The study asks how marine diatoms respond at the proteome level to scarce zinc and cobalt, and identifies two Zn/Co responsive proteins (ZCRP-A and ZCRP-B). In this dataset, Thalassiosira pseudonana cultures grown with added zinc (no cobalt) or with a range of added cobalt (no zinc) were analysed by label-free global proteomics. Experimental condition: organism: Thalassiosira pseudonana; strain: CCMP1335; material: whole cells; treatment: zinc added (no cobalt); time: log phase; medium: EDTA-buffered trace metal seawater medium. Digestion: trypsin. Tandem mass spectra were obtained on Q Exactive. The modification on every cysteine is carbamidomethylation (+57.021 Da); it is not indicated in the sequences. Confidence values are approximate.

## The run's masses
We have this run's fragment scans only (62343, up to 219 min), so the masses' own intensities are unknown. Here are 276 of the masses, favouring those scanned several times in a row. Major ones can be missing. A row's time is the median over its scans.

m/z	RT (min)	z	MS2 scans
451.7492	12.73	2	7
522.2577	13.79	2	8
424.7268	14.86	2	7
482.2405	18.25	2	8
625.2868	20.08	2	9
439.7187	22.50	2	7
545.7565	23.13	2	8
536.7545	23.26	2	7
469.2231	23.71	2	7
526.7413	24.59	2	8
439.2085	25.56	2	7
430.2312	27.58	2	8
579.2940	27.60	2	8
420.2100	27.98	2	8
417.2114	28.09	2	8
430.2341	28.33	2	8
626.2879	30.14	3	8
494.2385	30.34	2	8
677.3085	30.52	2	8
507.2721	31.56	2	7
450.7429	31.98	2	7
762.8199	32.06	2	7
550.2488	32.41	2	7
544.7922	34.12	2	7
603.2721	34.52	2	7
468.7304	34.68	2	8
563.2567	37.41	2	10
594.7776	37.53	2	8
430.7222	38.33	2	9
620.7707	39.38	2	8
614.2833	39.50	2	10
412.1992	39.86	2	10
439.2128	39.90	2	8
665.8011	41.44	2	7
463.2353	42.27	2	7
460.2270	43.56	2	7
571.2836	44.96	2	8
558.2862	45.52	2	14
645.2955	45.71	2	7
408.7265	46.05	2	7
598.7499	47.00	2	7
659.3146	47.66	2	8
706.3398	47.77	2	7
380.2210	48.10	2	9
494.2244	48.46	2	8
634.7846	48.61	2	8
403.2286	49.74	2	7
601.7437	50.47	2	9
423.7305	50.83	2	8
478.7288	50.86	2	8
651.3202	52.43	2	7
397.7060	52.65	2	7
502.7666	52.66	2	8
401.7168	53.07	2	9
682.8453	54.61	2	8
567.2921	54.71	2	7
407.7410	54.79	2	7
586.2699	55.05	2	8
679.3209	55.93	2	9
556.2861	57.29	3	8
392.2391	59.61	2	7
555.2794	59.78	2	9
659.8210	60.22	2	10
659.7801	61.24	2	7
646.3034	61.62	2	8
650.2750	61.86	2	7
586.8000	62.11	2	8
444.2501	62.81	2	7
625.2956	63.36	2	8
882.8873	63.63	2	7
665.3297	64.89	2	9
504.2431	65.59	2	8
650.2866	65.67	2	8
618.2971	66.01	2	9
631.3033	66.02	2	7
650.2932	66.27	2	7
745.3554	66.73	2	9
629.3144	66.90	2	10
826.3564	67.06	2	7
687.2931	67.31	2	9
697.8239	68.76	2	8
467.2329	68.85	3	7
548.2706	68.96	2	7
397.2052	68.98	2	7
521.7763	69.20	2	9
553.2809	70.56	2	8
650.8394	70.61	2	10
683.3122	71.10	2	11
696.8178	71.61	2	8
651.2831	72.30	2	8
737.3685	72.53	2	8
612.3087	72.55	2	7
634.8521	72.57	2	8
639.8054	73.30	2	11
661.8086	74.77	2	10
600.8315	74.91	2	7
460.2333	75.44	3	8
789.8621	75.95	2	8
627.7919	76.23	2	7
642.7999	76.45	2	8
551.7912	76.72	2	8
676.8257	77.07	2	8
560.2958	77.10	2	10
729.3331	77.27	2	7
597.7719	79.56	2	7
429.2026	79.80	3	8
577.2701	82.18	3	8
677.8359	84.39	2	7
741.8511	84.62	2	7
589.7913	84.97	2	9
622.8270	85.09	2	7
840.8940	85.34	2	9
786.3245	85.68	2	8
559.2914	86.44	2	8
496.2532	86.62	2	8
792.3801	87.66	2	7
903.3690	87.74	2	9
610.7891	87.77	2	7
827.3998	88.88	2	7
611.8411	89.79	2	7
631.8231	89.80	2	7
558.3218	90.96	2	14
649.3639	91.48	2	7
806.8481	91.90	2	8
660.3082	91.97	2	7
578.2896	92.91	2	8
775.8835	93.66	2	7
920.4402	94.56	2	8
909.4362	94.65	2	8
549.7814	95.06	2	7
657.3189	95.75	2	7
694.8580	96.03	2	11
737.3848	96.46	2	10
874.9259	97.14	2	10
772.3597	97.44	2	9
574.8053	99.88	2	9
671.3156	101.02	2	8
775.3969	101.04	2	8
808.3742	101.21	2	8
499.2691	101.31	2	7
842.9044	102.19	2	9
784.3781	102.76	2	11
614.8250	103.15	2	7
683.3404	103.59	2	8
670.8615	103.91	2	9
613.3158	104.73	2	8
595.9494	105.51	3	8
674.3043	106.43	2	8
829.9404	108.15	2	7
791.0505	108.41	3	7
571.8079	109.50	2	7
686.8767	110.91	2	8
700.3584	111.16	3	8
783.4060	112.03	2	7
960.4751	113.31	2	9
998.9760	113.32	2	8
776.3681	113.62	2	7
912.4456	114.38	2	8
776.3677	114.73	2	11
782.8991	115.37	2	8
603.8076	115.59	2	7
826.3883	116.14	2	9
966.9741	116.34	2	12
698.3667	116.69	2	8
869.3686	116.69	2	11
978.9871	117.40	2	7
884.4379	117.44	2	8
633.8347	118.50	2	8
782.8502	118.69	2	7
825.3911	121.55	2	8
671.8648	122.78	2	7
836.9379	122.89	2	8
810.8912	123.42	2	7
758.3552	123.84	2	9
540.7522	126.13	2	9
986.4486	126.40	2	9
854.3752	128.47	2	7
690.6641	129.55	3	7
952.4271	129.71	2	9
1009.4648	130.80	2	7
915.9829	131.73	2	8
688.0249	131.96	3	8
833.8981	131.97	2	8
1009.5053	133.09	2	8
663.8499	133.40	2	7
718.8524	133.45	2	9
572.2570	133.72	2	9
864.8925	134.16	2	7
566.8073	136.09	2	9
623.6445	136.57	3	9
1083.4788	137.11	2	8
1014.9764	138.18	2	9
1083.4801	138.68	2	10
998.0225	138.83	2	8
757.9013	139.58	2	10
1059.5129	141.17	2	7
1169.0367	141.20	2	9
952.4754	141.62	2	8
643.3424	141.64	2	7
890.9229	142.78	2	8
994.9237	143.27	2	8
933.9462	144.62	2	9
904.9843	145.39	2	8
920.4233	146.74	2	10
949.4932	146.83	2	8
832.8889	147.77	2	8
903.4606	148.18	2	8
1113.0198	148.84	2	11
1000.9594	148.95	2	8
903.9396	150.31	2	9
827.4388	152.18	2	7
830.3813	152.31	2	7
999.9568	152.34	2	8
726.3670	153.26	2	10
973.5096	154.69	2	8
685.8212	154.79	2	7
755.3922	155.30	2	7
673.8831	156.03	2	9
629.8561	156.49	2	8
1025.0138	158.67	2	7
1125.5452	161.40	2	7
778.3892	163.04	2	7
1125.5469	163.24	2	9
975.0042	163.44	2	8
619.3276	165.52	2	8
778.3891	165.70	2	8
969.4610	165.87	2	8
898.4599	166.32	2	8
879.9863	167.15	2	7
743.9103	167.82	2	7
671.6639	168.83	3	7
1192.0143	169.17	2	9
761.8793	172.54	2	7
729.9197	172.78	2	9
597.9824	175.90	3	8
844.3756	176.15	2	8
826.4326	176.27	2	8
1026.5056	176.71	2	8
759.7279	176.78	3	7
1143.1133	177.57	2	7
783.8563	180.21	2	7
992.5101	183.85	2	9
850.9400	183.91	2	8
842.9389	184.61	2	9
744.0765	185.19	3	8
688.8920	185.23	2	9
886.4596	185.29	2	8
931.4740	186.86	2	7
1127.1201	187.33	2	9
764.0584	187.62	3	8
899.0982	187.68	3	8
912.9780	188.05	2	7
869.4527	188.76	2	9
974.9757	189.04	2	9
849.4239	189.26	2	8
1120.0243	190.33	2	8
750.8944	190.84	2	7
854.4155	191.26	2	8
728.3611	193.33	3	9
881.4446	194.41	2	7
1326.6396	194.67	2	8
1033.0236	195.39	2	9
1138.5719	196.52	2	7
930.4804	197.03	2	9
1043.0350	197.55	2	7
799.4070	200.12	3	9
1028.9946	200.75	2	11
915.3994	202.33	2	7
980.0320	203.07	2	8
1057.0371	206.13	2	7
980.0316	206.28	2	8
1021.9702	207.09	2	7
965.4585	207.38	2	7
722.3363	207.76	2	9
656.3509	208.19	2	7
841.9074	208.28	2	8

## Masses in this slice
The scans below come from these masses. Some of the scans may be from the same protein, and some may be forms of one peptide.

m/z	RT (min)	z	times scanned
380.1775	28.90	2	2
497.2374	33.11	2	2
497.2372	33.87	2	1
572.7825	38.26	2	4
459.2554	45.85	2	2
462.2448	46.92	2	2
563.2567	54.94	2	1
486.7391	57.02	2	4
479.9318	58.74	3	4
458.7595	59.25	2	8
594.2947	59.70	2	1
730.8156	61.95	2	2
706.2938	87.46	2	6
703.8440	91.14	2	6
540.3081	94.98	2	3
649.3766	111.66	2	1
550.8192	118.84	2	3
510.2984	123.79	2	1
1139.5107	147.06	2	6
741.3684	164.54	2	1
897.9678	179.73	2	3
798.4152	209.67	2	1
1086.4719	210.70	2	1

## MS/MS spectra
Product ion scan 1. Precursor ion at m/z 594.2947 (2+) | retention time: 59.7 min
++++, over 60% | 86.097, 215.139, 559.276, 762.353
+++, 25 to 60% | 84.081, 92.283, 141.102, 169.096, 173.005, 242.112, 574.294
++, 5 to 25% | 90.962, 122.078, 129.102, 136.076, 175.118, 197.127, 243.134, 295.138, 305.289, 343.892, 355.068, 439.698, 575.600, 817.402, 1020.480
Candidate: APGSIGMGTSPGR, 90%
Peak annotations:
  86.097 Imm-L/I
  141.102 a2
  169.096 b2
  175.118 y1
  242.112 int. PGS
  295.138 b4-H2O
  574.294 y6
  762.353 y8

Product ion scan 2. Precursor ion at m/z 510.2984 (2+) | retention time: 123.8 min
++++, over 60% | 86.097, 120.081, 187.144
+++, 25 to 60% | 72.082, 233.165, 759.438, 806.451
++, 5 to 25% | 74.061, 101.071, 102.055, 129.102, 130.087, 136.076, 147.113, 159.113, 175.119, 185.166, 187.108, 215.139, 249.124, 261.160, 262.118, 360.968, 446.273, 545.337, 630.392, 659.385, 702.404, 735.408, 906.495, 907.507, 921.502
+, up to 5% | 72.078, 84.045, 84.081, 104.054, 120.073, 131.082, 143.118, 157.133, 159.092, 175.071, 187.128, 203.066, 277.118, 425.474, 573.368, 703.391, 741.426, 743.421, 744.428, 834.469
Candidate: none found

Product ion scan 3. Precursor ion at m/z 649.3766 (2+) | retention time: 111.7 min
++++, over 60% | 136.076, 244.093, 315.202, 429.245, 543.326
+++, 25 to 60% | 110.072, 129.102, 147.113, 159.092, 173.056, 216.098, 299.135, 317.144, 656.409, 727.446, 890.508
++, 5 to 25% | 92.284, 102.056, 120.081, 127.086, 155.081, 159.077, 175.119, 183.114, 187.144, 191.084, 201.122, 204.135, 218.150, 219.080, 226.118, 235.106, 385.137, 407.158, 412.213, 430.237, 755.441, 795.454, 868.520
Candidate: TNTILNIVPQGK, 99%
Peak annotations:
  129.102 y1-H2O
  147.113 y1
  204.135 y2
  216.098 b2
  299.135 b3-H2O
  317.144 b3
  412.213 b4-H2O
  429.245 y4
  430.237 b4
  755.441 y7
  868.520 y8

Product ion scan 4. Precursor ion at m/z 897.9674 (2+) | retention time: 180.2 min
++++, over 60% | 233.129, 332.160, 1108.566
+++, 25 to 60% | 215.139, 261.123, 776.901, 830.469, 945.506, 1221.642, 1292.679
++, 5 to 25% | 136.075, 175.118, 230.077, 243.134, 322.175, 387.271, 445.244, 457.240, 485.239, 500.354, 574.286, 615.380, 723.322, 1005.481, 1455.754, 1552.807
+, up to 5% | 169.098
Candidate: ELPYALYDSQDILVR, 99%
Peak annotations:
  136.075 Imm-Y
  175.118 y1
  215.139 a2
  233.129 int. PY-CO
  243.134 b2
  261.123 int. PY
  322.175 b3-H2O
  332.160 int. PYA
  387.271 y3
  445.244 int. LPYA
  485.239 b4-H2O
  500.354 y4
  574.286 b5
  615.380 y5
  776.901 y13++
  830.469 y7
  945.506 y8
  1108.566 y9
  1221.642 y10
  1292.679 y11
  1455.754 y12
  1552.807 y13

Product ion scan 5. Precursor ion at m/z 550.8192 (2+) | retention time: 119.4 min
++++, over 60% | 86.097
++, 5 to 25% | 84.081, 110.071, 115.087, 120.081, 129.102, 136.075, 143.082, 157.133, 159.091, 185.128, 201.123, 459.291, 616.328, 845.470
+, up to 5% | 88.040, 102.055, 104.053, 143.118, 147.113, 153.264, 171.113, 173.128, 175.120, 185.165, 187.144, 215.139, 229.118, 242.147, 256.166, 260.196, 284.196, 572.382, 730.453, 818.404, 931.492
Candidate: AALDSAIAQLK, 99%
Peak annotations:
  84.081 Imm-K-NH3
  86.097 Imm-L/I
  88.040 Imm-D
  115.087 a2
  129.102 y1-H2O
  143.082 b2
  147.113 y1
  157.133 int. AL-CO
  185.128 int. AL
  201.123 int. LD-CO
  229.118 int. LD
  242.147 int. QL
  256.166 b3
  260.196 y2
  459.291 y4
  572.382 y5
  730.453 y7
  845.470 y8
Probable co-eluting peptide: GLIAMPDGSLK [z=2] - b2 171.113, b3 284.196, y6 616.328, y8 818.404, y9 931.492

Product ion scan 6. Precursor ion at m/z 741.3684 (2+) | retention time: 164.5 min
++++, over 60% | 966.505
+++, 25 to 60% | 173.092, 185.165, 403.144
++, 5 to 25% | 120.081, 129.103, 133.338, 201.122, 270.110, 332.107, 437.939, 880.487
Candidate: ATDDLPLNFGFSGK, 60%
Peak annotations:
  120.081 Imm-F
  129.103 y1-H2O
  173.092 b2
  270.110 b3-H2O
  332.107 int. TDD
  403.144 b4
  966.505 y9

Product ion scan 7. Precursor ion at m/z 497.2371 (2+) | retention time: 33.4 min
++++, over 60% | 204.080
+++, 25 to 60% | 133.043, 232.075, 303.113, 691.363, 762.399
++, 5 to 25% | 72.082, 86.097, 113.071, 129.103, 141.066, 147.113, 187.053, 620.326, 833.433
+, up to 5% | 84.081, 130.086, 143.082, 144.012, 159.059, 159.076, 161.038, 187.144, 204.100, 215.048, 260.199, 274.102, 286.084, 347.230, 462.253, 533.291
Candidate: CAAASADSIK, 99%
Peak annotations:
  84.081 Imm-K-NH3
  86.097 Imm-L/I
  129.103 y1-H2O
  130.086 y1-NH3
  133.043 a1
  141.066 int. AS-H2O
  143.082 int. AA
  147.113 y1
  159.076 int. AS
  204.080 a2
  232.075 b2
  260.199 y2
  274.102 int. SAD
  303.113 b3
  347.230 y3
  462.253 y4
  533.291 y5
  620.326 y6
  691.363 y7
  762.399 y8
  833.433 y9

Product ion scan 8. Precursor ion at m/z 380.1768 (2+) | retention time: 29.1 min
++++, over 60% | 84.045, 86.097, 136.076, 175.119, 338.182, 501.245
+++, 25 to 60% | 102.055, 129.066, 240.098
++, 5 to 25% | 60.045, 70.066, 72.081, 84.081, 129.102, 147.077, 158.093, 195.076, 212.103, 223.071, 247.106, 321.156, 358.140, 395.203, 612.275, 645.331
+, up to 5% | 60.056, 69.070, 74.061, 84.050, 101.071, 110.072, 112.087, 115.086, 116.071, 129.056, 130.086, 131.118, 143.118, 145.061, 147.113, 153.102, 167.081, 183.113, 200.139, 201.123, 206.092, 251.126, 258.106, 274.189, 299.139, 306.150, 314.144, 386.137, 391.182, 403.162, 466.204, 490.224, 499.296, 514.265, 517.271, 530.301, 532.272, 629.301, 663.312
Candidate: SGGYGYR, 30%
Peak annotations:
  60.045 a1
  112.087 Imm-R-NH3
  136.076 Imm-Y
  145.061 b2
  158.093 y1-NH3
  175.119 y1
  321.156 y2-NH3
  338.182 y2
  395.203 y3

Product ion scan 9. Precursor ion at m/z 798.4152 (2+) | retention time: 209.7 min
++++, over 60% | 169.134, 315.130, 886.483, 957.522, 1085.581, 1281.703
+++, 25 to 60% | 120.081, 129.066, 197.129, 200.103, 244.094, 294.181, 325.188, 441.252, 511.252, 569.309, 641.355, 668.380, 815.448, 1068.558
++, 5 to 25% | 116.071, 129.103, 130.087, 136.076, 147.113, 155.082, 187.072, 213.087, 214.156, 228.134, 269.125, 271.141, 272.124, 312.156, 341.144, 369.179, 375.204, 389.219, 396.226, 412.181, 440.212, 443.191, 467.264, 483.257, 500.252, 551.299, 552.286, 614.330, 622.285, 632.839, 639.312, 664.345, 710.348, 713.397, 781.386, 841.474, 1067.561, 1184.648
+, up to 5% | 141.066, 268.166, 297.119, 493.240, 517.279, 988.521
Candidate: AGADPVQAAFVQFFK, 99%
Peak annotations:
  120.081 Imm-F
  129.066 b2
  129.103 y1-H2O
  130.087 y1-NH3
  147.113 y1
  169.134 int. PV-CO
  187.072 int. AD
  197.129 int. PV
  200.103 b3
  213.087 int. DP
  228.134 int. VQ
  244.094 int. GAD
  271.141 int. QAA
  294.181 y2
  297.119 b4-H2O
  312.156 int. DPV
  315.130 b4
  325.188 int. PVQ
  341.144 int. GADP
  375.204 int. FVQ
  389.219 int. AAFV
  396.226 int. PVQA
  412.181 b5
  440.212 int. DPVQ
  441.252 y3
  467.264 int. PVQAA
  483.257 a6
  493.240 b6-H2O
  511.252 b6
  551.299 y4-H2O
  552.286 y4-NH3
  569.309 y4
  614.330 int. PVQAAF
  622.285 b7-NH3
  632.839 y11-NH3++
  639.312 b7
  641.355 y11++
  668.380 y5
  710.348 b8
  781.386 b9
  815.448 y6
  886.483 y7
  957.522 y8
  1068.558 y9-NH3
  1085.581 y9
  1184.648 y10
  1281.703 y11

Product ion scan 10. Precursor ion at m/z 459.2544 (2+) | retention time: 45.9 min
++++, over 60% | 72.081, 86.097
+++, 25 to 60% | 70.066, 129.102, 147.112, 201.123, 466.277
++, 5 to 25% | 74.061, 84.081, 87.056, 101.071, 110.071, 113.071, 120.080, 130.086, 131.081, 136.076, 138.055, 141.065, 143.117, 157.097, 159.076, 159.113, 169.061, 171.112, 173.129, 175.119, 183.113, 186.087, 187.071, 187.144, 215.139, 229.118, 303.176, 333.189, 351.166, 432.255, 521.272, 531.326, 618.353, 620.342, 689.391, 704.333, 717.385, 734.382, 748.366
Candidate: EVASVVGTR, 99%
Peak annotations:
  72.081 Imm-V
  74.061 Imm-T
  175.119 y1
  201.123 a2
  229.118 b2
  333.189 y3
  432.255 y4
  531.326 y5
  618.353 y6
  689.391 y7

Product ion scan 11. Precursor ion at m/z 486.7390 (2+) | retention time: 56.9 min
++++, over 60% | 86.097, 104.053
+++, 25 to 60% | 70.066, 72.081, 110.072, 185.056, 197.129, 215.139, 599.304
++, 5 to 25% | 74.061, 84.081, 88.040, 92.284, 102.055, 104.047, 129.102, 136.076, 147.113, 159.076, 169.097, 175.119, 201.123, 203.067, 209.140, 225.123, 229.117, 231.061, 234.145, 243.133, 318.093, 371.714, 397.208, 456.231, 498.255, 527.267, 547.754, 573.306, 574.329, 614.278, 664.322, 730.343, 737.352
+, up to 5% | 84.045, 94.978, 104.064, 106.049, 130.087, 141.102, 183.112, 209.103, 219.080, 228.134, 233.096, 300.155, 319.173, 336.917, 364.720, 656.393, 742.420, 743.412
Candidate: ELMTTYSK, 99%
Peak annotations:
  74.061 Imm-T
  84.045 Imm-E-H2O
  84.081 Imm-K-NH3
  86.097 Imm-L/I
  102.055 a1
  104.053 Imm-M
  129.102 y1-H2O
  130.087 y1-NH3
  136.076 Imm-Y
  147.113 y1
  215.139 a2
  225.123 b2-H2O
  233.096 int. MT
  234.145 y2
  243.133 b2
  300.155 y5++
  397.208 y3
  498.255 y4
  599.304 y5
  730.343 y6

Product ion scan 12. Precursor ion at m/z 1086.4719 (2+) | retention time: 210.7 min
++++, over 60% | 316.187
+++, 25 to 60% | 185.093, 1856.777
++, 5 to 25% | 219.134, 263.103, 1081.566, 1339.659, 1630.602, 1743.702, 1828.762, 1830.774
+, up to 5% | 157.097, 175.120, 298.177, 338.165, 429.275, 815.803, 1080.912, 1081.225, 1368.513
Candidate: FDYYDENGNFVEDLLPSL with a sodium ion in place of a proton (+21.982 Da) (unlocalised), 40%
Peak annotations:
  157.097 int. PS-CO
  185.093 int. PS
  219.134 y2
  263.103 b2
  298.177 y3-H2O
  316.187 y3
  429.275 y4
  1339.659 y12
  1630.602 b13
  1743.702 b14
  1856.777 b15

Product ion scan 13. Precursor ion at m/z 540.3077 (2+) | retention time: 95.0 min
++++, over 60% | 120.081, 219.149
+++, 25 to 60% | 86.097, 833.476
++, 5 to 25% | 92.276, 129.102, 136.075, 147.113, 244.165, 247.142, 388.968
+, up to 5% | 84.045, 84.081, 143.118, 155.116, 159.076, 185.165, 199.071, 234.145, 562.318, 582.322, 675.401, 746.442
Candidate: FVSALNTISK, 99%
Peak annotations:
  84.081 Imm-K-NH3
  86.097 Imm-L/I
  120.081 Imm-F
  129.102 y1-H2O
  147.113 y1
  159.076 int. SA
  219.149 a2
  234.145 y2
  247.142 b2
  562.318 y5
  675.401 y6
  746.442 y7
  833.476 y8

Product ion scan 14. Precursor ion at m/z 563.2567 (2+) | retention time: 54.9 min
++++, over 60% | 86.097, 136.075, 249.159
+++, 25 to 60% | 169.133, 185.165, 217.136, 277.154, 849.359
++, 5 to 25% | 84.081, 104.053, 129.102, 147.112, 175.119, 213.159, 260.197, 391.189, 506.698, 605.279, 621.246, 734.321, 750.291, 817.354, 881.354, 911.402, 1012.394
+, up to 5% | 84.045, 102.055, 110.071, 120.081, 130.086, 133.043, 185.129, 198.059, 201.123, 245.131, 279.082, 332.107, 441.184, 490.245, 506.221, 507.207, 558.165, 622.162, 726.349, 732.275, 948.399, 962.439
Candidate: YLVEDDSER, 99%
Peak annotations:
  84.045 Imm-E-H2O
  86.097 Imm-L/I
  102.055 Imm-E
  136.075 Imm-Y
  175.119 y1
  185.165 int. LV-CO
  213.159 int. LV
  249.159 a2
  277.154 b2
  332.107 int. DSE
  391.189 y3
  506.221 y4
  621.246 y5
  732.275 y6-H2O
  750.291 y6
  849.359 y7
  962.439 y8

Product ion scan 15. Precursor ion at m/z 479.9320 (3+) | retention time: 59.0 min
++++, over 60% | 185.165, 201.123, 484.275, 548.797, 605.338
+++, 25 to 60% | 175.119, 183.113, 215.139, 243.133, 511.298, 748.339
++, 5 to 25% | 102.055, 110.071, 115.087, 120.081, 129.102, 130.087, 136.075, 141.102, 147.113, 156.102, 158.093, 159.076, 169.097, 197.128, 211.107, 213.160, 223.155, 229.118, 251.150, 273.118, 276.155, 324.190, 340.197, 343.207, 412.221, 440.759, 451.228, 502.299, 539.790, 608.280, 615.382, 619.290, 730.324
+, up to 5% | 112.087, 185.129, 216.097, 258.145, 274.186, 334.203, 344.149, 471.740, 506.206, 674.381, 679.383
Candidate: EVLESNVRPAPAR, 99%
Peak annotations:
  102.055 a1
  112.087 Imm-R-NH3
  141.102 int. PA-CO
  158.093 y1-NH3
  169.097 int. PA
  175.119 y1
  185.165 int. VL-CO
  201.123 a2
  211.107 b2-H2O
  213.160 int. VL
  215.139 int. LE-CO
  229.118 b2
  243.133 int. LE
  324.190 b3-H2O
  334.203 y6++
  343.207 y3
  440.759 y8++
  484.275 y9++
  511.298 y5
  548.797 y10++
  605.338 y11++

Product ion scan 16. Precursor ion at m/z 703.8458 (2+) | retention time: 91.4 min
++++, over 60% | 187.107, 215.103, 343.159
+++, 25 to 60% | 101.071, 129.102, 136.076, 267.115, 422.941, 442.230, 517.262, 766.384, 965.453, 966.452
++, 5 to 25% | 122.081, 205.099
Candidate: DVQVEATFPDGTK, 90%
Peak annotations:
  101.071 Imm-Q
  129.102 y1-H2O
  187.107 a2
  215.103 b2
  343.159 b3
  442.230 b4
  517.262 y5
  965.453 y9
  966.452 y9 M+1

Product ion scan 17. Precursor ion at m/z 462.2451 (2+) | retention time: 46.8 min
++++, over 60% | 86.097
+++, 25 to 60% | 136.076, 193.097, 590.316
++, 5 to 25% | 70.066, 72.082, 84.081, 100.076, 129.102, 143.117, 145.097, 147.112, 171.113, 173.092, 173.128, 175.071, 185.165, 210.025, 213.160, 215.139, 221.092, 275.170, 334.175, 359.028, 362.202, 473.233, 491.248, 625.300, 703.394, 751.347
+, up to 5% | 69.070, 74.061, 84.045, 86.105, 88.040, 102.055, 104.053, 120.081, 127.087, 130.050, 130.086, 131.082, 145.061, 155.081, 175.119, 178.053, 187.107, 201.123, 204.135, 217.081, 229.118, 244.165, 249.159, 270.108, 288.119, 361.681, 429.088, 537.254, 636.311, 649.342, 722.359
Candidate: GYIVESQK, 99%
Peak annotations:
  72.082 Imm-V
  84.045 Imm-E-H2O
  84.081 Imm-K-NH3
  86.097 Imm-L/I
  102.055 Imm-E
  129.102 y1-H2O
  130.086 y1-NH3
  136.076 Imm-Y
  147.112 y1
  185.165 int. IV-CO
  193.097 a2
  201.123 int. VE-CO
  213.160 int. IV
  217.081 int. ES
  221.092 b2
  229.118 int. VE
  275.170 y2
  334.175 b3
  362.202 y3
  473.233 y4-H2O
  491.248 y4
  590.316 y5
  703.394 y6

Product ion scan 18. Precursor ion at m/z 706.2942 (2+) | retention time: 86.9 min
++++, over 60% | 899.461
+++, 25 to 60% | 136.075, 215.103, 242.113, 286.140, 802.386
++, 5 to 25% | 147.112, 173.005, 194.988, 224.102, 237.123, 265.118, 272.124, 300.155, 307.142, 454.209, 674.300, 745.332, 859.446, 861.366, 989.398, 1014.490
Candidate: GTTYEDAGYFCK, 99%
Peak annotations:
  136.075 Imm-Y
  147.112 y1
  242.113 b3-H2O
  307.142 y2
  454.209 y3
  674.300 y5
  745.332 y6
  989.398 y8

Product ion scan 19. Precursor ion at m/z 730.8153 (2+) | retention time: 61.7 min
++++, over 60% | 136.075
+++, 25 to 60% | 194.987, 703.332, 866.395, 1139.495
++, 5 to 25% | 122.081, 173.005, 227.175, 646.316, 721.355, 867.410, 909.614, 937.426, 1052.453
Candidate: SAYSDAYGPTTGDR, 90%
Peak annotations:
  136.075 Imm-Y
  646.316 y6
  703.332 y7
  866.395 y8
  937.426 y9
  1052.453 y10
  1139.495 y11

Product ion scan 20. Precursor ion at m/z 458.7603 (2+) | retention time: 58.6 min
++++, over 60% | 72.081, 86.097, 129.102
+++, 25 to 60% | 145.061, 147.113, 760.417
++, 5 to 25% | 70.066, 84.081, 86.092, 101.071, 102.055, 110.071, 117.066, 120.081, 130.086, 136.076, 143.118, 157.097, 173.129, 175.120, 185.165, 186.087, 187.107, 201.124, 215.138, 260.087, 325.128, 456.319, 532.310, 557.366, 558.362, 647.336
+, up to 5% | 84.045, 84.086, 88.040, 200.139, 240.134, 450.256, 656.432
Candidate: SGDVTPLVK via the M+1 peak, 99%
Peak annotations:
  70.066 Imm-P
  72.081 Imm-V
  84.081 Imm-K-NH3
  86.097 Imm-L/I
  88.040 Imm-D
  117.066 a2
  129.102 y1-H2O
  130.086 y1-NH3
  145.061 b2
  147.113 y1
  173.129 int. VT-CO
  201.124 int. VT
  260.087 b3
  456.319 y4
  557.366 y5
  656.432 y6

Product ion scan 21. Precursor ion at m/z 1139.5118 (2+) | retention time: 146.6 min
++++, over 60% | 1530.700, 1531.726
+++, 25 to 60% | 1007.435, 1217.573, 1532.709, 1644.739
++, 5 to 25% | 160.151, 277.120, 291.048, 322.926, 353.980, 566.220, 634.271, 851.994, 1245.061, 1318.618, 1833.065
Candidate: EFVEENPDTPIAQLEACCR, 90%
Peak annotations:
  277.120 b2
  566.220 y4
  634.271 b5
  1007.435 y8
  1217.573 y10
  1318.618 y11
  1530.700 y13
  1644.739 y14

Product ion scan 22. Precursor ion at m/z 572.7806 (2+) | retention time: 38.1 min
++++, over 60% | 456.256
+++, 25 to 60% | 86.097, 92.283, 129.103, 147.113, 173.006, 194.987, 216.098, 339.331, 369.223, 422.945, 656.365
Candidate: TNSDATVSPPR, 80%
Peak annotations:
  216.098 b2
  369.223 y3
  456.256 y4
  656.365 y6

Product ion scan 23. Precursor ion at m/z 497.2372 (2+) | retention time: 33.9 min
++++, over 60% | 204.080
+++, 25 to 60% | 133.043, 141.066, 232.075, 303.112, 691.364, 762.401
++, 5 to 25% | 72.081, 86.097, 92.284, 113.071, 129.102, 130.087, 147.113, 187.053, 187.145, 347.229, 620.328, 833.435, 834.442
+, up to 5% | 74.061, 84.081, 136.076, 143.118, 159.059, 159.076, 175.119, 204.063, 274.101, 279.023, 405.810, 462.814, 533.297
Same precursor as scan 7. Shared peaks include that scan's b3, y1, y3, y5, y6, y7, y8 and y9.
Candidate: CAAASADSIK, 99%
Peak annotations:
  84.081 Imm-K-NH3
  86.097 Imm-L/I
  129.102 y1-H2O
  130.087 y1-NH3
  133.043 a1
  141.066 int. AS-H2O
  147.113 y1
  159.076 int. AS
  204.080 a2
  232.075 b2
  303.112 b3
  347.229 y3
  533.297 y5
  620.328 y6
  691.364 y7
  762.401 y8
  833.435 y9

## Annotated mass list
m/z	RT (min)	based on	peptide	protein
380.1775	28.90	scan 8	SGGYGYR (only a guess)	Uncharacterized protein (B8CBZ7), if the peptide is right
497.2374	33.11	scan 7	CAAASADSIK	Uncharacterized protein (B8BSY9)
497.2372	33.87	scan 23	CAAASADSIK	Uncharacterized protein (B8BSY9)
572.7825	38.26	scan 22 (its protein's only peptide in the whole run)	TNSDATVSPPR (uncertain)	asparagine--tRNA ligase (B8C1D1), if the peptide is right (rests on one peptide)
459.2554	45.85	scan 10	EVASVVGTR	URE
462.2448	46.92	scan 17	GYIVESQK	Uncharacterized protein (B8BSY9)
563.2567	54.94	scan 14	YLVEDDSER	Uncharacterized protein (B8CBZ7)
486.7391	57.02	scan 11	ELMTTYSK	60S acidic ribosomal protein P0 (B8CG46)
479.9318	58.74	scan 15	EVLESNVRPAPAR	60S acidic ribosomal protein P0 (B8CG46)
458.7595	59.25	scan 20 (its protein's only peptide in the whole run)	SGDVTPLVK via the M+1 peak	Threonine synthase (B8CBR8) (rests on one peptide)
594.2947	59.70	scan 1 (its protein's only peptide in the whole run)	APGSIGMGTSPGR	rpl3 (rests on one peptide)
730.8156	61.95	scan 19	SAYSDAYGPTTGDR	URE
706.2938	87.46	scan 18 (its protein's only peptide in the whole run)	GTTYEDAGYFCK	DUF7495 domain-containing protein (B5YNI6) (rests on one peptide)
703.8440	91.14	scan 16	DVQVEATFPDGTK	URE
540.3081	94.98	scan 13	FVSALNTISK	60S acidic ribosomal protein P0 (B8CG46)
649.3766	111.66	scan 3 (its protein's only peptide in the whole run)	TNTILNIVPQGK	Band 7 domain-containing protein (A0A7S3Q0A2) (rests on one peptide)
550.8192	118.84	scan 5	AALDSAIAQLK	ATP synthase subunit b (B8CCH4)
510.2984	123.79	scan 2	not assigned	-
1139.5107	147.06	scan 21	EFVEENPDTPIAQLEACCR	60S acidic ribosomal protein P0 (B8CG46)
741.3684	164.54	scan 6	ATDDLPLNFGFSGK (uncertain)	URE, if the peptide is right
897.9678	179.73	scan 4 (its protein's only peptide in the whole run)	ELPYALYDSQDILVR	Limiting CO2-inducible protein B/C beta carbonyic anhydrase domain-containing protein (B8LE18) (rests on one peptide)
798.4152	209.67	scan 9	AGADPVQAAFVQFFK	ATP synthase subunit b (B8CCH4)
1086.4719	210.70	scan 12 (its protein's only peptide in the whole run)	FDYYDENGNFVEDLLPSL plus a sodium ion in place of a proton (+21.982 Da), site not determined (only a guess)	Limiting CO2-inducible protein B/C beta carbonyic anhydrase domain-containing protein (B8LE18), if the peptide is right (rests on one peptide)

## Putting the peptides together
- Scans 5 and 9: 2 peptides of ATP synthase subunit b (THAPSDRAFT_24864, B8CCH4, Thalassiosira pseudonana). These scans cover residues 197-207 and 211-225 of its 274 residues.
- Scans 7, 17 and 23: 2 peptides of Uncharacterized protein (THAPSDRAFT_20603, B8BSY9, Thalassiosira pseudonana). These scans cover residues 119-126 and 193-202 of its 211 residues.
- Scans 10, 16 and 19: 3 peptides of Urease (URE, B8LCG0, Thalassiosira pseudonana). These scans cover residues 40-52, 229-242 and 750-758 of its 807 residues. Scan 6 may belong here too.
- Scans 11, 13, 15 and 21: 4 peptides of 60S acidic ribosomal protein P0 (THAPSDRAFT_25812, B8CG46, Thalassiosira pseudonana). These scans cover residues 17-24, 65-83, 100-112 and 215-224 of its 323 residues.